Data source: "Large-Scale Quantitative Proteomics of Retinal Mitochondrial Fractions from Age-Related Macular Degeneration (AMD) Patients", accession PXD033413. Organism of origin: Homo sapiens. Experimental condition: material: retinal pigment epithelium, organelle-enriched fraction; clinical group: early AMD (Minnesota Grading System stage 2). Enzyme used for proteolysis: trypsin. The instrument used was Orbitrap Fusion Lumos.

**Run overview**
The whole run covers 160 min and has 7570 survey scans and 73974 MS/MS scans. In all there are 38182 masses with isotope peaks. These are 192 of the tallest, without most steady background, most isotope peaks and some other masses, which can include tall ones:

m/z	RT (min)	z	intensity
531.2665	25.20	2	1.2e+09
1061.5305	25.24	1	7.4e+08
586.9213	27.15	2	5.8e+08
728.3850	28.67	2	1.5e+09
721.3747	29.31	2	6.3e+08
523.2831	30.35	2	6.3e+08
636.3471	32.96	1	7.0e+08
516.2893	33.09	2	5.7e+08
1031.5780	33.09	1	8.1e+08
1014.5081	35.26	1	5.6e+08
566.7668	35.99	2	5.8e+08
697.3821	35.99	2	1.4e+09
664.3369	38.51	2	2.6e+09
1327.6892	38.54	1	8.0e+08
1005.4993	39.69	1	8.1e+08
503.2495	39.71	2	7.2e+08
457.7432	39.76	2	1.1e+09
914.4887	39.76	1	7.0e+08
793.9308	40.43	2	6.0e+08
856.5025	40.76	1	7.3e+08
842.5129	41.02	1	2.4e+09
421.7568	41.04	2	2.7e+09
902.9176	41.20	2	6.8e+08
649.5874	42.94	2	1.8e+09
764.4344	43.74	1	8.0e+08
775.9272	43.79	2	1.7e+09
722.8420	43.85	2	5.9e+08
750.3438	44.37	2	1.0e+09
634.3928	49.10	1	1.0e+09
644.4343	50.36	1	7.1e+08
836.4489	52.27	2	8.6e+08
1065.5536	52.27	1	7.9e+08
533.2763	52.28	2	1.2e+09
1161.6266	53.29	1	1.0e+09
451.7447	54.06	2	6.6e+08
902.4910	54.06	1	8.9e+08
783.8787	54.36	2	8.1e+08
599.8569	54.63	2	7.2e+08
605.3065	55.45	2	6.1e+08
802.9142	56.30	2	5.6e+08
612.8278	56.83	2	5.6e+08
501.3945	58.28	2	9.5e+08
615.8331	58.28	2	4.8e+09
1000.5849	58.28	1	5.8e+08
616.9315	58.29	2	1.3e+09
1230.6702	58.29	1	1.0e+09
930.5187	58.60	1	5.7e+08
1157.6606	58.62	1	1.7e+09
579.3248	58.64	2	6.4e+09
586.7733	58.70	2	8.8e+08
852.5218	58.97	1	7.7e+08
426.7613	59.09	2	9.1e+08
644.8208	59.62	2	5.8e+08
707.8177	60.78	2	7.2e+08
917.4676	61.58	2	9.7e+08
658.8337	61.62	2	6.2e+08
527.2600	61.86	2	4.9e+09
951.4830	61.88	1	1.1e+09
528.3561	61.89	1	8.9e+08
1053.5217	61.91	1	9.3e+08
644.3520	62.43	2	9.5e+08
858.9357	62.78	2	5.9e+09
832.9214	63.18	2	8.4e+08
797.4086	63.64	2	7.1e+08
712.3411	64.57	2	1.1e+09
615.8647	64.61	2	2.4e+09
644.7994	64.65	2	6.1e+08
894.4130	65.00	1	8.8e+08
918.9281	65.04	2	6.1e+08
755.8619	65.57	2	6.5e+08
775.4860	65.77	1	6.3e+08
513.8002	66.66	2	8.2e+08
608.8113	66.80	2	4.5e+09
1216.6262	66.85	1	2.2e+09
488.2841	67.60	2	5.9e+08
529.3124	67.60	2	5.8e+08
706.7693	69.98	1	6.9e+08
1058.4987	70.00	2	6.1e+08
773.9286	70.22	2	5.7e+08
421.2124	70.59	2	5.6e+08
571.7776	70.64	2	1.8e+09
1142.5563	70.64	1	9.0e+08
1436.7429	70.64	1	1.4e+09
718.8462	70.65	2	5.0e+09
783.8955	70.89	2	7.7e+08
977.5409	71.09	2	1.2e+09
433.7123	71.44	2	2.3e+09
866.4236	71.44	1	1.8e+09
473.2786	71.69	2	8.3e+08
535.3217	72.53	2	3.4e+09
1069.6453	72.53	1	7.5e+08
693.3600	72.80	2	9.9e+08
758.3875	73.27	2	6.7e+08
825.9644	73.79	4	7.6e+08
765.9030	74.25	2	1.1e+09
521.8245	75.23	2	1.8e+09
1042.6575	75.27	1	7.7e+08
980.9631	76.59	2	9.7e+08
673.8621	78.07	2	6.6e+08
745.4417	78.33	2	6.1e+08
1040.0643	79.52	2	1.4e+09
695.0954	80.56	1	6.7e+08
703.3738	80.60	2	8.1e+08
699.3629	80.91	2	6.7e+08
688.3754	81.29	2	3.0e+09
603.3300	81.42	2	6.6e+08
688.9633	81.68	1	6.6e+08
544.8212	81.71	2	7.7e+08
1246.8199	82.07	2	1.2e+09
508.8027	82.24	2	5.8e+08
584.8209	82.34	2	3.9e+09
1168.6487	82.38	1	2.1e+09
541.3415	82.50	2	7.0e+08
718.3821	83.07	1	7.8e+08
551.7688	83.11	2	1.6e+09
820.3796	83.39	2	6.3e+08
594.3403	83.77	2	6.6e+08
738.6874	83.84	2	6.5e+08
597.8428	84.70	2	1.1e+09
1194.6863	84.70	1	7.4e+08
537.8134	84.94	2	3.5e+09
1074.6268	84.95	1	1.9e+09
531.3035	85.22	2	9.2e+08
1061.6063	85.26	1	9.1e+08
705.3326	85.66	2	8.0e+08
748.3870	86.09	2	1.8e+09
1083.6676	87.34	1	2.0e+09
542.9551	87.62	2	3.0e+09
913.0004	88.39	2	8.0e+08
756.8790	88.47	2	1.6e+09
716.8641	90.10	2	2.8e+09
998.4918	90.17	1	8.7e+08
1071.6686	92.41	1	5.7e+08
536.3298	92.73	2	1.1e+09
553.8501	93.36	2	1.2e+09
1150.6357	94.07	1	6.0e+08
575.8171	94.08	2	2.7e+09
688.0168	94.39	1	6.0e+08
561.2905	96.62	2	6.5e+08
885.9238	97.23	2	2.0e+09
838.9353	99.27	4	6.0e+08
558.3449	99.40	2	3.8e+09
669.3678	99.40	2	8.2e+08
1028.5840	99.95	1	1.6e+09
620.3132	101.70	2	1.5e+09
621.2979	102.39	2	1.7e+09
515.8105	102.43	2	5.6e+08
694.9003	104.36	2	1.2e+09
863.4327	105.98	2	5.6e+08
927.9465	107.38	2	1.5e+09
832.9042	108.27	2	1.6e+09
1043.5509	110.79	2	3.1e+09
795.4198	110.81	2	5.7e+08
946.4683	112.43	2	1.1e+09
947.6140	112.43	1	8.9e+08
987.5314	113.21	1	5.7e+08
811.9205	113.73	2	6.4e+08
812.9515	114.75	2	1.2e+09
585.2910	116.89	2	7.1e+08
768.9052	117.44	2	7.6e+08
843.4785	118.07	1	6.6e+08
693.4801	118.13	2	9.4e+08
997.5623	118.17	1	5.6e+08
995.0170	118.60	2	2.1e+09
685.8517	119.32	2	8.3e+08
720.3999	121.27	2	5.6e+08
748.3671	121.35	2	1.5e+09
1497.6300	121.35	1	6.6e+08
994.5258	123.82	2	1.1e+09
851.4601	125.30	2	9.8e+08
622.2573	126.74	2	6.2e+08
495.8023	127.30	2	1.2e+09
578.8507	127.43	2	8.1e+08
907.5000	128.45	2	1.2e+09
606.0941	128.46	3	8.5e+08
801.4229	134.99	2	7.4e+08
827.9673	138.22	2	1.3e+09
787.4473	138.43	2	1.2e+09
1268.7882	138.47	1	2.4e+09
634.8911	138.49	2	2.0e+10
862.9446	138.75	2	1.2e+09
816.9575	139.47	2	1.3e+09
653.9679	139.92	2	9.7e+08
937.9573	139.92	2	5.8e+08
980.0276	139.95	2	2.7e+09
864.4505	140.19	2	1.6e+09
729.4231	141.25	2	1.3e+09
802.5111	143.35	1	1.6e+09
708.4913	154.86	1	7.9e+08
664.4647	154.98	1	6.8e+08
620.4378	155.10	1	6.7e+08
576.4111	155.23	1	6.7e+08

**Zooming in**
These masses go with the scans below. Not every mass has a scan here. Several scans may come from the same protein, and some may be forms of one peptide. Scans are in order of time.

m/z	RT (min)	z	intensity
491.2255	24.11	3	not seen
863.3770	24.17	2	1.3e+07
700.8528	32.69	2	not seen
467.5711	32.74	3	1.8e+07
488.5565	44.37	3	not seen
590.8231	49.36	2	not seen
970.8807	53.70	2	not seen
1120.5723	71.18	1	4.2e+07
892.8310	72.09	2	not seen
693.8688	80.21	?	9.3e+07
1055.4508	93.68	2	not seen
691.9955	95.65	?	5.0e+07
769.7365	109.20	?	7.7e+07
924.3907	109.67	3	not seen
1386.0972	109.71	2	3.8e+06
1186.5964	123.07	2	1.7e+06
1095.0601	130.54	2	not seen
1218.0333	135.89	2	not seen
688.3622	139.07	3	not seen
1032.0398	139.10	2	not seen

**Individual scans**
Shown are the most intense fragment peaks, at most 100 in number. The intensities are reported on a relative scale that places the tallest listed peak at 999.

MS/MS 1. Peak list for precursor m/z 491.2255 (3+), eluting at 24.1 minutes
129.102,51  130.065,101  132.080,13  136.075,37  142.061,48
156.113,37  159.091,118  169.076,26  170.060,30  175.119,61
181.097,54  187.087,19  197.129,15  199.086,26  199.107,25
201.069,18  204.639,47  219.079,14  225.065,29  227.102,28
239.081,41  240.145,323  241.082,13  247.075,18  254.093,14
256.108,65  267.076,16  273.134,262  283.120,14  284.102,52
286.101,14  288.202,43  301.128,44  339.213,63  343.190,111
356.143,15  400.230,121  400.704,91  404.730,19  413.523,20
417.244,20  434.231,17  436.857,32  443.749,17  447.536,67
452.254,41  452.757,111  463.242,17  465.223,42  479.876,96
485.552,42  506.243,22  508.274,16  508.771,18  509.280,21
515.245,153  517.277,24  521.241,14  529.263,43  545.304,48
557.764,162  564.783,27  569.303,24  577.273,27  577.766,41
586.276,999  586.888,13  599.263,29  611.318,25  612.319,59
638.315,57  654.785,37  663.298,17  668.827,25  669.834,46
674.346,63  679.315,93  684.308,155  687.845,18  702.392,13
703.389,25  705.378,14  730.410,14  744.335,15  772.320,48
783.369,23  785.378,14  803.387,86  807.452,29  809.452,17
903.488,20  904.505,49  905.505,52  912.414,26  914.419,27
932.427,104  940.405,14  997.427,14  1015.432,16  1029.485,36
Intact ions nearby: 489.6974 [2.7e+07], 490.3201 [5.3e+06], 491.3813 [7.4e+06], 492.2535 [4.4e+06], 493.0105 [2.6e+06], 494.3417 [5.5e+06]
Assignments: 159.091 is imm(W); 175.119 is y1; 199.107 is internal EP-28; 227.102 is internal EP; 273.134 is a2; 283.120 is b2-18; 284.102 is b2-17; 301.128 is b2; 343.190 is y6^2+; 400.230 is y4; 400.704 is y7^2+; 465.223 is y8^2+; 485.552 is p-17^3+; 557.764 is y10^2+; 577.273 is y11-18^2+; 577.766 is y11-17^2+; 586.276 is y11^2+; 679.315 is y12^2+; 783.369 is y7-17; 912.414 is y8-17
Peptide matches: {"NWGGQEDREPAGR": 0.99}

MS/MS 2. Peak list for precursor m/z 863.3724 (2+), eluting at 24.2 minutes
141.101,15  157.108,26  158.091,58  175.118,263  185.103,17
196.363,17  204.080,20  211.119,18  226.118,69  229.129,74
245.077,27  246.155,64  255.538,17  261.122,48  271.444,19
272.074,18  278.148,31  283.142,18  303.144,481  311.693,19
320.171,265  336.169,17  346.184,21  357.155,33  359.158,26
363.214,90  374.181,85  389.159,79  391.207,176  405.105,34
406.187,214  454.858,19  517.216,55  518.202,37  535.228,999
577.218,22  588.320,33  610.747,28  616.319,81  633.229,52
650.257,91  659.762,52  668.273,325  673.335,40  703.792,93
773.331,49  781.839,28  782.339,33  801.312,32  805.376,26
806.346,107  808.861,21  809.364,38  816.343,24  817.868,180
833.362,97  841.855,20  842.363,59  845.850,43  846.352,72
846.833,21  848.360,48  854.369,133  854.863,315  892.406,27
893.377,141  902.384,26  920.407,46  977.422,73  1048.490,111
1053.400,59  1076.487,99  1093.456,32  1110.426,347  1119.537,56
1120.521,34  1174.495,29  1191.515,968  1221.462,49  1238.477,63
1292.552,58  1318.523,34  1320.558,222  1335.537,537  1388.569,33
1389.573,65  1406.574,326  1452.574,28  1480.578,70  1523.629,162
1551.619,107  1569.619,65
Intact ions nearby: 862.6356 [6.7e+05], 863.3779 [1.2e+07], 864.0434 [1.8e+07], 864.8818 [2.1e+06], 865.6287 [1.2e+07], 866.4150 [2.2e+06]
Assignments: 157.108 is y1-18; 158.091 is y1-17; 175.118 is y1; 226.118 is internal PQ; 229.129 is y2-17; 245.077 is internal DE; 246.155 is y2; 303.144 is b2-17; 320.171 is b2; 363.214 is a3; 374.181 is b3-17; 389.159 is y3-17; 391.207 is b3; 405.105 is internal DEC[+57.0215]; 406.187 is y3; 517.216 is y4-18; 518.202 is y4-17; 535.228 is y4; 588.320 is a5; 610.747 is y11-18^2+; 616.319 is b5; 633.229 is y5-17; 650.257 is y5; 659.762 is y12-17^2+; 668.273 is y12^2+; 673.335 is b6; 703.792 is y13^2+; 773.331 is y14-17^2+; 781.839 is y14^2+; 782.339 is y14^2+ iso1; 805.376 is a7; 806.346 is y7; 816.343 is b7-17; 833.362 is b7; 854.369 is p-18^2+; 854.863 is p-17^2+; 892.406 is a8; 893.377 is y8; 902.384 is b8-18; 920.407 is b8; 977.422 is b9; 1048.490 is a10; 1053.400 is y9; 1076.487 is b10; 1110.426 is y10; 1174.495 is b11-17; 1191.515 is b11; 1221.462 is y11-17; 1238.477 is y11; 1318.523 is y12-17; 1320.558 is b12; 1335.537 is y12; 1388.569 is y13-18; 1406.574 is y13; 1480.578 is b13; 1523.629 is a14; 1551.619 is b14
Peptide matches: {"YRAPQGC[+57.0215]SGVDEC[+57.0215]AR": 0.99}

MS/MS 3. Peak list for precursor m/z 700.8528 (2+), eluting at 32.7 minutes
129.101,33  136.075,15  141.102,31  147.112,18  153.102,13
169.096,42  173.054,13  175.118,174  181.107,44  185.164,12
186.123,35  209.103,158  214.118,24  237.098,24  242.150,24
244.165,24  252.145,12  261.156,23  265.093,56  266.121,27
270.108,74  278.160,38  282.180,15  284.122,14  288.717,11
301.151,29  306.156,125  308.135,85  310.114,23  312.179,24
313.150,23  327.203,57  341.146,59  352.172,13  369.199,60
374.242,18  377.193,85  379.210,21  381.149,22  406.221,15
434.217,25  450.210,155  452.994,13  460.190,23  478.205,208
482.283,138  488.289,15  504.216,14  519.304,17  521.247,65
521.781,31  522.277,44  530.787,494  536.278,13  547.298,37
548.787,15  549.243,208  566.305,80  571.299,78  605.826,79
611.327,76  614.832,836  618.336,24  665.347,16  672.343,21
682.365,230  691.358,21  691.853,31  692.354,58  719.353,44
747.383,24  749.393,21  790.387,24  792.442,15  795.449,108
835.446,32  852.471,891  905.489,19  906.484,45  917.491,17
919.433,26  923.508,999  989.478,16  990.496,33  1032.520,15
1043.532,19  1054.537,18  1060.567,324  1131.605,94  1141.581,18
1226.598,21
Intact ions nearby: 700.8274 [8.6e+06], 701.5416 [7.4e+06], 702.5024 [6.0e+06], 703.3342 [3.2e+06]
Assignments: 141.102 is internal PA-28; 169.096 is internal PA; 173.054 is b2; 175.118 is y1; 181.107 is internal AH-28; 209.103 is internal AH; 242.150 is internal AGL; 270.108 is b3; 284.122 is internal DPA; 306.156 is internal PAH; 312.179 is y2; 313.150 is a4; 341.146 is b4; 352.172 is y3-17; 369.199 is y3; 377.193 is internal PAHA; 379.210 is internal HAGL; 434.217 is internal PAHAG; 450.210 is a5; 478.205 is b5; 482.283 is y4; 521.247 is a6; 521.781 is y10-18^2+; 522.277 is y10-17^2+; 530.787 is y10^2+; 547.298 is internal PAHAGL; 549.243 is b6; 566.305 is y11^2+; 605.826 is y12-18^2+; 611.327 is y5; 614.832 is y12^2+; 672.343 is y13^2+; 682.365 is y6; 691.358 is a8; 691.853 is p-18^2+; 719.353 is b8; 790.387 is b9; 795.449 is y7; 835.446 is y8-17; 852.471 is y8; 905.489 is y9-18; 906.484 is y9-17; 919.433 is b10; 923.508 is y9; 1032.520 is b11; 1043.532 is y10-17; 1060.567 is y10; 1131.605 is y11; 1226.598 is b13
Peptide matches: {"GDPAHAGLAELGHR": 0.99}

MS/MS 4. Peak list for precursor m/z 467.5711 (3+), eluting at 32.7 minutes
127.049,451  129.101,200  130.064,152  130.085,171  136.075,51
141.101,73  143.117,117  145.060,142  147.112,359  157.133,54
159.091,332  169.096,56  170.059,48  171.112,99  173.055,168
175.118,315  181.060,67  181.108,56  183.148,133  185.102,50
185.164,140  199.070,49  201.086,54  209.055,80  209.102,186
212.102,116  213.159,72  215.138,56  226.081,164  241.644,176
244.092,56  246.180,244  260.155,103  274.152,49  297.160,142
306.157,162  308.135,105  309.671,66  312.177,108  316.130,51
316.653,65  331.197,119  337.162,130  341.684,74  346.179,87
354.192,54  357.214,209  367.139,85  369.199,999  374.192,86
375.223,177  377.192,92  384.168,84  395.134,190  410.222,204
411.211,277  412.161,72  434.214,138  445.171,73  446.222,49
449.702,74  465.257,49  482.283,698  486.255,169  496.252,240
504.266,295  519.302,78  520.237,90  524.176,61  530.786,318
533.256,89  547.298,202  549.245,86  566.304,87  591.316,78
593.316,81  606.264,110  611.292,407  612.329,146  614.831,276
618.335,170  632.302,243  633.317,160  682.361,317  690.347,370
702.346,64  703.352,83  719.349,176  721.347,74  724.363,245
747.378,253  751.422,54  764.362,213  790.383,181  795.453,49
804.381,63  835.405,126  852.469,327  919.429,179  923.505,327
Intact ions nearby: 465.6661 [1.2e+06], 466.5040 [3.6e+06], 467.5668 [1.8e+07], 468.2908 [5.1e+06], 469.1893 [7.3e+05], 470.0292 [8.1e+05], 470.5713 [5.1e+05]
Same neutral mass as scan 3, in a different charge state and at about the same time. The peaks in common include scan 3's y4, y6, y7, y8, y9, y10^2+, y11^2+ and y12^2+.
Assignments: 145.060 is a2; 173.055 is b2; 175.118 is y1; 185.102 is y3^2+; 241.644 is y4^2+; 297.160 is y5-18^2+; 306.157 is internal PAH; 312.177 is y2; 337.162 is internal AHAG; 341.684 is y6^2+; 369.199 is y3; 377.192 is internal PAHA; 410.222 is y12^3+; 434.214 is internal PAHAG; 465.257 is y4-17; 482.283 is y4; 530.786 is y10^2+; 547.298 is internal PAHAGL; 549.245 is b6; 566.304 is y11^2+; 593.316 is y5-18; 606.264 is b7; 614.831 is y12^2+; 682.361 is y6; 719.349 is b8; 790.383 is b9; 795.453 is y7; 852.469 is y8; 919.429 is b10; 923.505 is y9
Peptide matches: {"GDPAHAGLAELGHR": 0.99}

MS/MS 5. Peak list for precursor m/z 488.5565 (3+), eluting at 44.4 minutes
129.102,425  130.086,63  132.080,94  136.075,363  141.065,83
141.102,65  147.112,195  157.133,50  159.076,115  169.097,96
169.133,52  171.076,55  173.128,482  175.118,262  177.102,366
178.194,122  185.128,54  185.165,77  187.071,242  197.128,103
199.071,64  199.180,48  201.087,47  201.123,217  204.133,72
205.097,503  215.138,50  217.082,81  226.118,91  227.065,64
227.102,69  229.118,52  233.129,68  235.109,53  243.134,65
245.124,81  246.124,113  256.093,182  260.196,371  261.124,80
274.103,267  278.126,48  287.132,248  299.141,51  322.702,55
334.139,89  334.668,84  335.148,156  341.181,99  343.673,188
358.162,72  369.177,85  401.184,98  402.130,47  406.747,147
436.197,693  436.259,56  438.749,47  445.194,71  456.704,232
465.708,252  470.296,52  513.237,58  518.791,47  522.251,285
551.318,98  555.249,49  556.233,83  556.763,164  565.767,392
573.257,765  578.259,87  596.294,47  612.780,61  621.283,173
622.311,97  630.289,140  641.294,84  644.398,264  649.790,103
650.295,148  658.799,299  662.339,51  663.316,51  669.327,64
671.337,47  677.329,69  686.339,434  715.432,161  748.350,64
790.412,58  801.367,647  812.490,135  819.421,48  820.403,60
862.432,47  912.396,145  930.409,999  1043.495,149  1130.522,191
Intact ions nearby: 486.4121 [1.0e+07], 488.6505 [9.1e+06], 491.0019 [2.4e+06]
Assignments: 159.076 is internal GE-28; 173.128 is internal SI-28; 175.118 is y1; 177.102 is a2; 187.071 is internal GE; 199.071 is internal ES-18; 201.123 is internal SI; 205.097 is b2; 215.138 is internal IE-28; 217.082 is internal ES; 229.118 is internal DL; 243.134 is internal IE; 256.093 is internal GES-18; 274.103 is internal GES; 278.126 is y4-18^2+; 287.132 is y4^2+; 334.139 is b3; 334.668 is y5-18^2+; 335.148 is y2; 343.673 is y5^2+; 358.162 is internal IED; 401.184 is y6^2+; 436.197 is y3; 445.194 is internal SIED; 456.704 is y7-18^2+; 465.708 is y7^2+; 522.251 is y8^2+; 555.249 is y4-18; 556.233 is y4-17; 556.763 is y9-18^2+; 565.767 is y9^2+; 573.257 is y4; 621.283 is y10-18^2+; 630.289 is y10^2+; 649.790 is y11-18^2+; 650.295 is y11-18^2+ iso1; 658.799 is y11^2+; 686.339 is y5; 801.367 is y6; 912.396 is y7-18; 930.409 is y7; 1043.495 is y8; 1130.522 is y9
Peptide matches: {"FGESIEDLHTC[+57.0215]R": 0.99}

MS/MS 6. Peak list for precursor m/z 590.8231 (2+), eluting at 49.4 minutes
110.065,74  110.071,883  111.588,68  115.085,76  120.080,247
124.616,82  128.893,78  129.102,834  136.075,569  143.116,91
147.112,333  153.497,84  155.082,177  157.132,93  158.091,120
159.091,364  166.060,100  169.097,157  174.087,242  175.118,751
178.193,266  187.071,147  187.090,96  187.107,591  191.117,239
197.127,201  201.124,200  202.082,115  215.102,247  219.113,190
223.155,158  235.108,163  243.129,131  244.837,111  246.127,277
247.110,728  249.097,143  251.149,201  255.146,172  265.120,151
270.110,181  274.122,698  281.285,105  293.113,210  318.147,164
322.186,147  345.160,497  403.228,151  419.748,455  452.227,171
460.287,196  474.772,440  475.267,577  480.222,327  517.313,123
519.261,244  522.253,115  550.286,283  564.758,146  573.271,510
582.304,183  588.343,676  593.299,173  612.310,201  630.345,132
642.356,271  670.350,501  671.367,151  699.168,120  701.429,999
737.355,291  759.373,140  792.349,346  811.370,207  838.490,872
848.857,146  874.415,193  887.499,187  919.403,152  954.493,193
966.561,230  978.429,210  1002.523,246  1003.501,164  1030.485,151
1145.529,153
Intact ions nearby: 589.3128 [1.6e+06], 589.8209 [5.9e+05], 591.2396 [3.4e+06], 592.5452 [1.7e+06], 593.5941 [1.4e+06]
Assignments: 110.071 is imm(H); 158.091 is y1-17; 175.118 is y1; 187.107 is a2; 215.102 is b2; 419.748 is y7^2+; 452.227 is a4; 460.287 is y4; 474.772 is y8-18^2+; 475.267 is y8-17^2+; 480.222 is b4; 582.304 is p-17^2+; 588.343 is y5; 593.299 is b5; 701.429 is y6; 838.490 is y7; 966.561 is y8
Peptide matches: {"DVQHLQTALR": 0.99}

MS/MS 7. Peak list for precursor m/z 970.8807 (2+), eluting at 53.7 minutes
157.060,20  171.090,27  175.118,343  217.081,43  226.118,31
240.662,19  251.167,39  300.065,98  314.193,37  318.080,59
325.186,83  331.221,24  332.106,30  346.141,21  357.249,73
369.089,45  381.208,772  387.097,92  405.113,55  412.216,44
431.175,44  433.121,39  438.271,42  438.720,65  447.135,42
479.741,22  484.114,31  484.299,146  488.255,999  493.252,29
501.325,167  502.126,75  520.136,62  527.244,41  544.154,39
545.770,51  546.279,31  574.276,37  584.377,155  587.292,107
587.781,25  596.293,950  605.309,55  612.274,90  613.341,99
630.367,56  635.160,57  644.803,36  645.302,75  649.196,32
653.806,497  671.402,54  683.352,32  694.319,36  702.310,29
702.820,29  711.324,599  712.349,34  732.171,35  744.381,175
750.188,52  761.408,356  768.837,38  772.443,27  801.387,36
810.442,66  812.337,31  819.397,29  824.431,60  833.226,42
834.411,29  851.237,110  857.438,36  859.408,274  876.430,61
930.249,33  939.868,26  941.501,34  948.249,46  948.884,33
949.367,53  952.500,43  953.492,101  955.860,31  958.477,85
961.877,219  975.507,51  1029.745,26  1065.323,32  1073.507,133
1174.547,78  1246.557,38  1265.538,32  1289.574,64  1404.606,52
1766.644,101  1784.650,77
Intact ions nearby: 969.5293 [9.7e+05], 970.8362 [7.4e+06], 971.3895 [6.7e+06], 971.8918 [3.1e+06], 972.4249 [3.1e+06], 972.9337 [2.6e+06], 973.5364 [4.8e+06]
Assignments: 175.118 is y1; 217.081 is internal DT; 300.065 is b3-18; 314.193 is y2-17; 318.080 is b3; 331.221 is y2; 332.106 is internal DDT; 346.141 is internal VDM; 387.097 is b4-18; 405.113 is b4; 431.175 is internal DTDV; 433.121 is internal SDDD; 447.135 is internal DDDT; 479.741 is y8-17^2+; 484.299 is y4-17; 488.255 is y8^2+; 501.325 is y4; 502.126 is b5-18; 520.136 is b5; 545.770 is y9^2+; 587.292 is y10-18^2+; 587.781 is y10-17^2+; 596.293 is y10^2+; 613.341 is y5-17; 630.367 is y5; 635.160 is b6; 644.803 is y11-18^2+; 645.302 is y11-17^2+; 653.806 is y11^2+; 702.310 is y12-18^2+; 711.324 is y12^2+; 732.171 is b7-18; 744.381 is y6-17; 750.188 is b7; 761.408 is y6; 768.837 is y13^2+; 812.337 is y14^2+; 833.226 is b8-18; 851.237 is b8; 859.408 is y7-17; 876.430 is y7; 948.249 is b9-18; 958.477 is y8-17; 961.877 is p-18^2+; 975.507 is y8; 1065.323 is b10; 1073.507 is y9-17; 1174.547 is y10-17; 1289.574 is y11-17; 1404.606 is y12-17; 1766.644 is b16
Peptide matches: {"C[+39.9949]SSSDDDTDVDMEGLRR": 0.70}

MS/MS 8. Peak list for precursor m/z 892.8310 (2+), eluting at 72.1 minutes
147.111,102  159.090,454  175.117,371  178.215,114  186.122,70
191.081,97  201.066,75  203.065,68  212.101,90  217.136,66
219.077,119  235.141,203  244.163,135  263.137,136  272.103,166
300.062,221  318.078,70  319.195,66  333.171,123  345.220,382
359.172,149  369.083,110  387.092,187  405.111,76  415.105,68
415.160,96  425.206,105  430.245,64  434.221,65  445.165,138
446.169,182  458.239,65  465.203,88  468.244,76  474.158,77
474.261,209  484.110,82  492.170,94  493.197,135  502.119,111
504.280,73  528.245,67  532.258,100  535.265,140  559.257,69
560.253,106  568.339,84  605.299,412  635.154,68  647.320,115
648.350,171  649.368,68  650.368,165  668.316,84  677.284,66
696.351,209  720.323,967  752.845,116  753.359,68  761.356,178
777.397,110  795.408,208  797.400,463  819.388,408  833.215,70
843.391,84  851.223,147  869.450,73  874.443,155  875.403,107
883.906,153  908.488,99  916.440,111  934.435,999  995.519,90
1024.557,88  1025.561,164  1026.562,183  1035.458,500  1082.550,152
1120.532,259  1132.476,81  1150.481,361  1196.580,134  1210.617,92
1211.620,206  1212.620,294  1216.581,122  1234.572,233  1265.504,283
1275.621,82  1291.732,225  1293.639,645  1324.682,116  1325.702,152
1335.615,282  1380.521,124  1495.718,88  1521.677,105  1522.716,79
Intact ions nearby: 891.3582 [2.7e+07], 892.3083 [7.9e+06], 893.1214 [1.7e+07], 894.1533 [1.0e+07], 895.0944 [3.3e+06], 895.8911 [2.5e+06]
Assignments: 175.117 is y1; 300.062 is b3-18; 318.078 is b3; 345.220 is y3; 387.092 is b4-18; 474.261 is y4; 502.119 is b5-18; 605.299 is y5; 635.154 is b6; 720.323 is y6; 819.388 is y7; 833.215 is b8-18; 851.223 is b8; 1035.458 is y9; 1132.476 is y10-18; 1150.481 is y10; 1265.504 is y11; 1380.521 is y12
Peptide matches: {"C[+39.9949]SSSDDDTDVDMEGLR": 0.70}

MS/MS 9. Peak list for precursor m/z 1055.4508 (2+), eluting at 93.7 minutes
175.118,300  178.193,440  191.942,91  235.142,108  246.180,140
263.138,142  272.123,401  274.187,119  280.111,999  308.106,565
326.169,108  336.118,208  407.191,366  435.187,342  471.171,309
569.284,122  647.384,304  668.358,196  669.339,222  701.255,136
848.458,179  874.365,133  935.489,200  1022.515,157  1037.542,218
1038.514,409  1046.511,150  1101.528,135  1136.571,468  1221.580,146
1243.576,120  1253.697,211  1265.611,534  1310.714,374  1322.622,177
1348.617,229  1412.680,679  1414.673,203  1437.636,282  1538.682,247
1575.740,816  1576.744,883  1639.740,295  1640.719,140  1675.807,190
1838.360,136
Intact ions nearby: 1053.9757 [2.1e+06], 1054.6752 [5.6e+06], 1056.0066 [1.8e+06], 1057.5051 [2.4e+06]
Assignments: 246.180 is y2; 280.111 is a2; 308.106 is b2; 471.171 is b3; 1221.580 is y10; 1322.622 is y11; 1437.636 is y12; 1538.682 is y13; 1639.740 is y14
Peptide matches: {"C[+57.0215]FYTTDTEC[+57.0215]DLTDEIVK": 0.90}

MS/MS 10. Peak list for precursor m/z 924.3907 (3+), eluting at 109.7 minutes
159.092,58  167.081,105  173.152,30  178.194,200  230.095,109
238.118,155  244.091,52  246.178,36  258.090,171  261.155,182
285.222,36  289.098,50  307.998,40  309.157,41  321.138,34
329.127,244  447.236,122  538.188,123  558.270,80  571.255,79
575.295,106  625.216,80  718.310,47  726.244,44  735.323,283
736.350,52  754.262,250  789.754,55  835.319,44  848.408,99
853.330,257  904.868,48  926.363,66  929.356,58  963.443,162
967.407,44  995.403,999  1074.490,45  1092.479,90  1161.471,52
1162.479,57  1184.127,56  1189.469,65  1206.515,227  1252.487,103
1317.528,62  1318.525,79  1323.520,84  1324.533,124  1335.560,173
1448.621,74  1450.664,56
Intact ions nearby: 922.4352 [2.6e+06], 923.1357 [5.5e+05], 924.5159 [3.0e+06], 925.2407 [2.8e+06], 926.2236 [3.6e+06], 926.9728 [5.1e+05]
Assignments: 159.092 is imm(W); 230.095 is internal PC[+57.0215]-28; 244.091 is internal EN; 258.090 is internal PC[+57.0215]; 261.155 is y2; 289.098 is internal C[+57.0215]Q; 329.127 is internal APC[+57.0215]; 447.236 is y3; 538.188 is b4; 558.270 is y4-17; 571.255 is internal PC[+57.0215]ALE; 575.295 is y4; 625.216 is b5; 735.323 is y5; 754.262 is b6; 835.319 is b7-18; 848.408 is y6; 853.330 is b7; 904.868 is b16^2+; 963.443 is y7; 967.407 is a9; 995.403 is b9; 1092.479 is y8; 1206.515 is y9; 1252.487 is b11; 1318.525 is y10-17; 1323.520 is b12; 1324.533 is b12 iso1; 1335.560 is y10
Peptide matches: {"C[+39.9949]WAHSEVAAPC[+57.0215]ALENEDIC[+57.0215]QWNK": 0.70}

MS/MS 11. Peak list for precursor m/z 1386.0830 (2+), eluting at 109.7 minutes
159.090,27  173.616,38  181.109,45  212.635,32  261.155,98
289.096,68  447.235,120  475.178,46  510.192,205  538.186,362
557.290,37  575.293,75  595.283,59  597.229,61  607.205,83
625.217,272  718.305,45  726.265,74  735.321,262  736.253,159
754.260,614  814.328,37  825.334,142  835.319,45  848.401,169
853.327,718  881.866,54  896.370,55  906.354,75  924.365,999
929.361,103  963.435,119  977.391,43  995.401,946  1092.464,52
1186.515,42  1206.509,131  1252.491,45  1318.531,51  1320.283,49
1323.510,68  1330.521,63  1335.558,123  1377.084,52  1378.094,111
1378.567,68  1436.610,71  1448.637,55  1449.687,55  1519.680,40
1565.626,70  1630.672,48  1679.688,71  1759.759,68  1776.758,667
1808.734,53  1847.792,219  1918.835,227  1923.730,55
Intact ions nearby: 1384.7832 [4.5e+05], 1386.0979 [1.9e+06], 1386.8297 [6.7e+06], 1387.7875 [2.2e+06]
Assignments: 159.090 is imm(W); 261.155 is y2; 289.096 is internal C[+57.0215]Q; 447.235 is y3; 510.192 is a4; 538.186 is b4; 575.293 is y4; 607.205 is b5-18; 625.217 is b5; 718.305 is y5-17; 726.265 is a6; 735.321 is y5; 736.253 is b6-18; 754.260 is b6; 825.334 is a7; 835.319 is b7-18; 848.401 is y6; 853.327 is b7; 896.370 is a8; 906.354 is b8-18; 924.365 is b8; 963.435 is y7; 977.391 is b9-18; 995.401 is b9; 1092.464 is b10; 1206.509 is y9; 1252.491 is b11; 1318.531 is y10-17; 1323.510 is b12; 1335.558 is y10; 1377.084 is p-18^2+; 1436.610 is b13; 1448.637 is y11; 1519.680 is y12; 1565.626 is b14; 1679.688 is b15; 1759.759 is y14-17; 1776.758 is y14; 1808.734 is b16; 1847.792 is y15; 1918.835 is y16
Peptide matches: {"C[+39.9949]WAHSEVAAPC[+57.0215]ALENEDIC[+57.0215]QWNK": 0.70}

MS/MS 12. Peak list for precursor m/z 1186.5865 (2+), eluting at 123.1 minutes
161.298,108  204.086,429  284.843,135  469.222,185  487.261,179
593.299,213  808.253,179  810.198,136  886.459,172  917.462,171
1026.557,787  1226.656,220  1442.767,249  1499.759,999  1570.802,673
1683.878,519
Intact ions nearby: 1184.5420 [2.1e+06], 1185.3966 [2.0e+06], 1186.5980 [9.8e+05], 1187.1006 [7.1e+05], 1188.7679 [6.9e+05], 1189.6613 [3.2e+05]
Assignments: 487.261 is y5; 1026.557 is y10; 1226.656 is y12; 1442.767 is y14; 1499.759 is y15; 1570.802 is y16; 1683.878 is y17
Peptide matches: {"SDNSWVLAGSESLPVETLGPASR": 0.90}

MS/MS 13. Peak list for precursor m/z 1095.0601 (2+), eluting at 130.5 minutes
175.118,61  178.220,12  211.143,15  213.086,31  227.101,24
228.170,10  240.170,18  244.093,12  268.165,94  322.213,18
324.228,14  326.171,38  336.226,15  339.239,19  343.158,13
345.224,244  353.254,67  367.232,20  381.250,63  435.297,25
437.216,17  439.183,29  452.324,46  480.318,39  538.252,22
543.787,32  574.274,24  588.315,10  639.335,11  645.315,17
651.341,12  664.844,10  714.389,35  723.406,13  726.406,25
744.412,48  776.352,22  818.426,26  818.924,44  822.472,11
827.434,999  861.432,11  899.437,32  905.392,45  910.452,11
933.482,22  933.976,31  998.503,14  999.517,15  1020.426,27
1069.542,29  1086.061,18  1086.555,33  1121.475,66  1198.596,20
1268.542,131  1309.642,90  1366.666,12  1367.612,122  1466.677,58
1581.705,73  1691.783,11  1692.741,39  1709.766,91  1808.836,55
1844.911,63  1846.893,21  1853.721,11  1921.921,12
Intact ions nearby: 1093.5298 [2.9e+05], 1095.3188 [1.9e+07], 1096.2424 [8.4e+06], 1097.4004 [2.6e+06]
Assignments: 175.118 is y1; 211.143 is internal LP; 213.086 is internal PD; 227.101 is internal PE; 244.093 is internal QD; 326.171 is internal LPD; 345.224 is y3; 439.183 is internal PDPE; 538.252 is internal PDPEV; 543.787 is y10^2+; 588.315 is y5; 639.335 is internal PEVLEA; 664.844 is y12^2+; 714.389 is y13^2+; 726.406 is y6-18; 744.412 is y6; 818.426 is y15-18^2+; 818.924 is y15-17^2+; 827.434 is y15^2+; 861.432 is b8; 899.437 is y8-17; 933.482 is y17^2+; 933.976 is y17^2+ iso1; 998.503 is y9-17; 1069.542 is y10-17; 1086.061 is p-18^2+; 1086.555 is y10; 1198.596 is y11-17; 1844.911 is b17
Peptide matches: {"[-17.0265]-QVLPDPEVLEAVGDRQDGLR": 0.90}
Another precursor seems to contribute: GPLLVQDVVFTDEMAHFDR/2 at m/z 1095.04, with 268.165 is b3; 381.250 is b4; 437.216 is y3; 480.318 is b5; 574.274 is y4; 645.315 is y5; 723.406 is b7; 776.352 is y6; 822.472 is b8; 905.392 is y7; 1020.426 is y8; 1121.475 is y9; 1268.542 is y10; 1367.612 is y11; 1466.677 is y12; 1581.705 is y13; 1709.766 is y14; 1808.836 is y15; 1921.921 is y16

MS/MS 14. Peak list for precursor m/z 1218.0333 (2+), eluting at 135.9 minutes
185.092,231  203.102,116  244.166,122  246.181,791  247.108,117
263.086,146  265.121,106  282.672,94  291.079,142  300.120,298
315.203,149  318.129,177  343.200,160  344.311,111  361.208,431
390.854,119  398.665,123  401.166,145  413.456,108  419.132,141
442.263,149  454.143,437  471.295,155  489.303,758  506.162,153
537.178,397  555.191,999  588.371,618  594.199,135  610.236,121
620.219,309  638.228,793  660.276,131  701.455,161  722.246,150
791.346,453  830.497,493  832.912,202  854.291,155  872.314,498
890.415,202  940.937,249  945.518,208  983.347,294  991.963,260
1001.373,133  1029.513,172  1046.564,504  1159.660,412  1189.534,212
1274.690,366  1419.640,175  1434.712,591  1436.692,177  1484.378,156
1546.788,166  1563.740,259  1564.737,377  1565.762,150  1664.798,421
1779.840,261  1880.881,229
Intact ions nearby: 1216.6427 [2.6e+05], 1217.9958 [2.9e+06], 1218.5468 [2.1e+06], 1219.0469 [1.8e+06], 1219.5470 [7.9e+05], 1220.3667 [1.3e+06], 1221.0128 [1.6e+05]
Assignments: 185.092 is internal TT-18; 203.102 is internal TT; 246.181 is y2; 263.086 is a2; 291.079 is b2; 300.120 is internal TTD-18; 318.129 is internal TTD; 343.200 is y3-18; 361.208 is y3; 442.263 is internal VKDV; 454.143 is b3; 471.295 is y4-18; 489.303 is y4; 537.178 is b4-18; 555.191 is b4; 588.371 is y5; 638.228 is b5-18; 701.455 is y6; 830.497 is y7; 832.912 is y14^2+; 854.291 is b7-18; 872.314 is b7; 890.415 is y15^2+; 940.937 is y16^2+; 945.518 is y8; 983.347 is b8-18; 1046.564 is y9; 1159.660 is y10; 1274.690 is y11; 1434.712 is y12; 1563.740 is y13; 1564.737 is y13 iso1; 1664.798 is y14; 1779.840 is y15; 1880.881 is y16
Peptide matches: {"C[+39.9949]FYTTDTEC[+57.0215]DLTDEIVKDVK": 0.75}

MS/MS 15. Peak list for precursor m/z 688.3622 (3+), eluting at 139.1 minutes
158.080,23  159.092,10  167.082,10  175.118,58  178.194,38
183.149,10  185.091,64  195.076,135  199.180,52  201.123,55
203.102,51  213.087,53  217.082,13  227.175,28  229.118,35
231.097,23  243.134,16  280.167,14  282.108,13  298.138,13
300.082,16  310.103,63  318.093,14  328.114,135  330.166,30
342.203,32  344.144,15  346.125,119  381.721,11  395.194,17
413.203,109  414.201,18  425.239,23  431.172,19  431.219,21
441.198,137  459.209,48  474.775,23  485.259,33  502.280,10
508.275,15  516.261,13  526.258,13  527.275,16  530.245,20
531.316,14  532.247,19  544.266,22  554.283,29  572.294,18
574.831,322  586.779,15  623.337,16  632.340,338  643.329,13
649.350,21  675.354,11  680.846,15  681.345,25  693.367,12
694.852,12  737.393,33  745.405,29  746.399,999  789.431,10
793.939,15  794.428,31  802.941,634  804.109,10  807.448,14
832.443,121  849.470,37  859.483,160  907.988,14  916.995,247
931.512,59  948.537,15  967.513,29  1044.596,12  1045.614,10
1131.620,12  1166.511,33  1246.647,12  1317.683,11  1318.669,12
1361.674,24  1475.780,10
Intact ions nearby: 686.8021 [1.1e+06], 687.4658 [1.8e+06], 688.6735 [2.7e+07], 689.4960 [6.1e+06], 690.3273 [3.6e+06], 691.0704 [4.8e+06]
Assignments: 175.118 is y1; 199.180 is internal LL-28; 201.123 is internal SL; 203.102 is a2; 213.087 is b2-18; 217.082 is internal TD; 227.175 is internal LL; 229.118 is internal DL; 231.097 is b2; 243.134 is y4-17^2+; 300.082 is internal DDS-18; 318.093 is internal DDS; 328.114 is b3-18; 330.166 is internal TDL; 342.203 is internal DLL; 344.144 is internal LDD; 346.125 is b3; 381.721 is y6^2+; 425.239 is y7^2+; 441.198 is b4-18; 459.209 is b4; 474.775 is y8^2+; 485.259 is y4-17; 502.280 is y4; 531.316 is y9^2+; 554.283 is b5-18; 572.294 is b5; 574.831 is y10^2+; 623.337 is y11-18^2+; 632.340 is y11^2+; 649.350 is y5; 680.846 is y12-18^2+; 681.345 is y12-17^2+; 737.393 is y13-18^2+; 745.405 is y6-17; 746.399 is y13^2+; 793.939 is y14-18^2+; 794.428 is y14-17^2+; 802.941 is y14^2+; 832.443 is y7-17; 849.470 is y7; 859.483 is y15^2+; 907.988 is y16-18^2+; 916.995 is y16^2+; 931.512 is y8-17; 948.537 is y8; 967.513 is y17^2+; 1044.596 is y9-17; 1131.620 is y10-17; 1246.647 is y11-17; 1361.674 is y12-17
Peptide matches: {"ETDLLLDDSLVSIFGNRR": 0.99}

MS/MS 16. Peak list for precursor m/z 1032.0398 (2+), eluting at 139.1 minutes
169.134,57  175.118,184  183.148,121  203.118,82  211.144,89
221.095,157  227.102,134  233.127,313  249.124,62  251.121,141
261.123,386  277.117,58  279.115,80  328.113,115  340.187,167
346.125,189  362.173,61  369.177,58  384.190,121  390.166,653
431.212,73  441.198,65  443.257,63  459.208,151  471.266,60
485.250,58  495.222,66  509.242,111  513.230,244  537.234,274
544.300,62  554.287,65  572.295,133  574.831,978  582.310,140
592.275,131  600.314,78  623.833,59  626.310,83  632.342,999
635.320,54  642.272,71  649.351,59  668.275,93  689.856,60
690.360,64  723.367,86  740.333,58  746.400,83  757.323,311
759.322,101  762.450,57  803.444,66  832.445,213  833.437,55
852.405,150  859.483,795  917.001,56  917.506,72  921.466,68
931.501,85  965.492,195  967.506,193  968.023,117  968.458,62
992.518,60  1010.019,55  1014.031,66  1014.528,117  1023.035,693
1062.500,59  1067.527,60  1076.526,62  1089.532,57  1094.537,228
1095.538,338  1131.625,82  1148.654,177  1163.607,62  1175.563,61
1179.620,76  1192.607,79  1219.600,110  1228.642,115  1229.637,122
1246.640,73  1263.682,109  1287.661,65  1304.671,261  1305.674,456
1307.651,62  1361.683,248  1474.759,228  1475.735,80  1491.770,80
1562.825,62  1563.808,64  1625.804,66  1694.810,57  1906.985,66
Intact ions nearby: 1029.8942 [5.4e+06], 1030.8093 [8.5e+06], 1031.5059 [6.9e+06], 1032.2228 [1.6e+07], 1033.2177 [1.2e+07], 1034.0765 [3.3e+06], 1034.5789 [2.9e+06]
The same neutral mass as scan 15, in a different charge state and at about the same time. Recurring here: scan 15's b5, y1, y5, y10^2+, y11^2+, y13^2+, y15^2+ and y16^2+.
Assignments: 175.118 is y1; 328.113 is b3-18; 346.125 is b3; 431.212 is a4; 441.198 is b4-18; 459.208 is b4; 485.250 is y4-17; 544.300 is a5; 554.287 is b5-18; 572.295 is b5; 574.831 is y10^2+; 623.833 is y11-17^2+; 632.342 is y11^2+; 649.351 is y5; 689.856 is y12^2+; 690.360 is y12^2+ iso1; 746.400 is y13^2+; 832.445 is y7-17; 859.483 is y15^2+; 917.001 is y16^2+; 917.506 is y16^2+ iso1; 931.501 is y8-17; 1023.035 is p-18^2+; 1131.625 is y10-17; 1148.654 is y10; 1246.640 is y11-17; 1263.682 is y11; 1361.683 is y12-17; 1474.759 is y13-17; 1491.770 is y13
Peptide matches: {"ETDLLLDDSLVSIFGNRR": 0.99}

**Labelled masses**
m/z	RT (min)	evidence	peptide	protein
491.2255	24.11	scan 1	NWGGQEDREPAGR	PBXIP1
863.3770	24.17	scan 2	YRAPQGC[+57.0215]SGVDEC[+57.0215]AR	PBXIP1
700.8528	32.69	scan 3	GDPAHAGLAELGHR	PBXIP1
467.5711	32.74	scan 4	GDPAHAGLAELGHR	PBXIP1
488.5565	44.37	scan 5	FGESIEDLHTC[+57.0215]R	PIGX
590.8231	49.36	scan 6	DVQHLQTALR	GOSR2
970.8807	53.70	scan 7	C[+39.9949]SSSDDDTDVDMEGLRR (uncertain)	PBXIP1, if the peptide is right
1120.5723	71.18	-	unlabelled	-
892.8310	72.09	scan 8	C[+39.9949]SSSDDDTDVDMEGLR (uncertain)	PBXIP1, if the peptide is right
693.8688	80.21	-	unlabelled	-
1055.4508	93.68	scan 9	C[+57.0215]FYTTDTEC[+57.0215]DLTDEIVK	F3
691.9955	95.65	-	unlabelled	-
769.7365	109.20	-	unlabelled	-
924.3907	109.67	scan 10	C[+39.9949]WAHSEVAAPC[+57.0215]ALENEDIC[+57.0215]QWNK (uncertain)	PIGX, if the peptide is right
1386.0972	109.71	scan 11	C[+39.9949]WAHSEVAAPC[+57.0215]ALENEDIC[+57.0215]QWNK (uncertain)	PIGX, if the peptide is right
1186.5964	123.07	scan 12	SDNSWVLAGSESLPVETLGPASR	PBXIP1
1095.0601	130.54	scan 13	[-17.0265]-QVLPDPEVLEAVGDRQDGLR	PBXIP1
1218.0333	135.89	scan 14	C[+39.9949]FYTTDTEC[+57.0215]DLTDEIVKDVK (uncertain)	F3, if the peptide is right
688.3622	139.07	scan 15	ETDLLLDDSLVSIFGNRR	PRDX5
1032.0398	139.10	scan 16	ETDLLLDDSLVSIFGNRR	PRDX5

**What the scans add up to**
- Scans 1, 2, 3, 4, 12 and 13: 5 peptides of Pre-B-cell leukemia transcription factor-interacting protein 1 (PBXIP1, Q96AQ6). These scans cover residues 7-29, 231-250, 422-435, 504-516 and 582-596 of its 731 residues. Scans 7 and 8 may belong here too.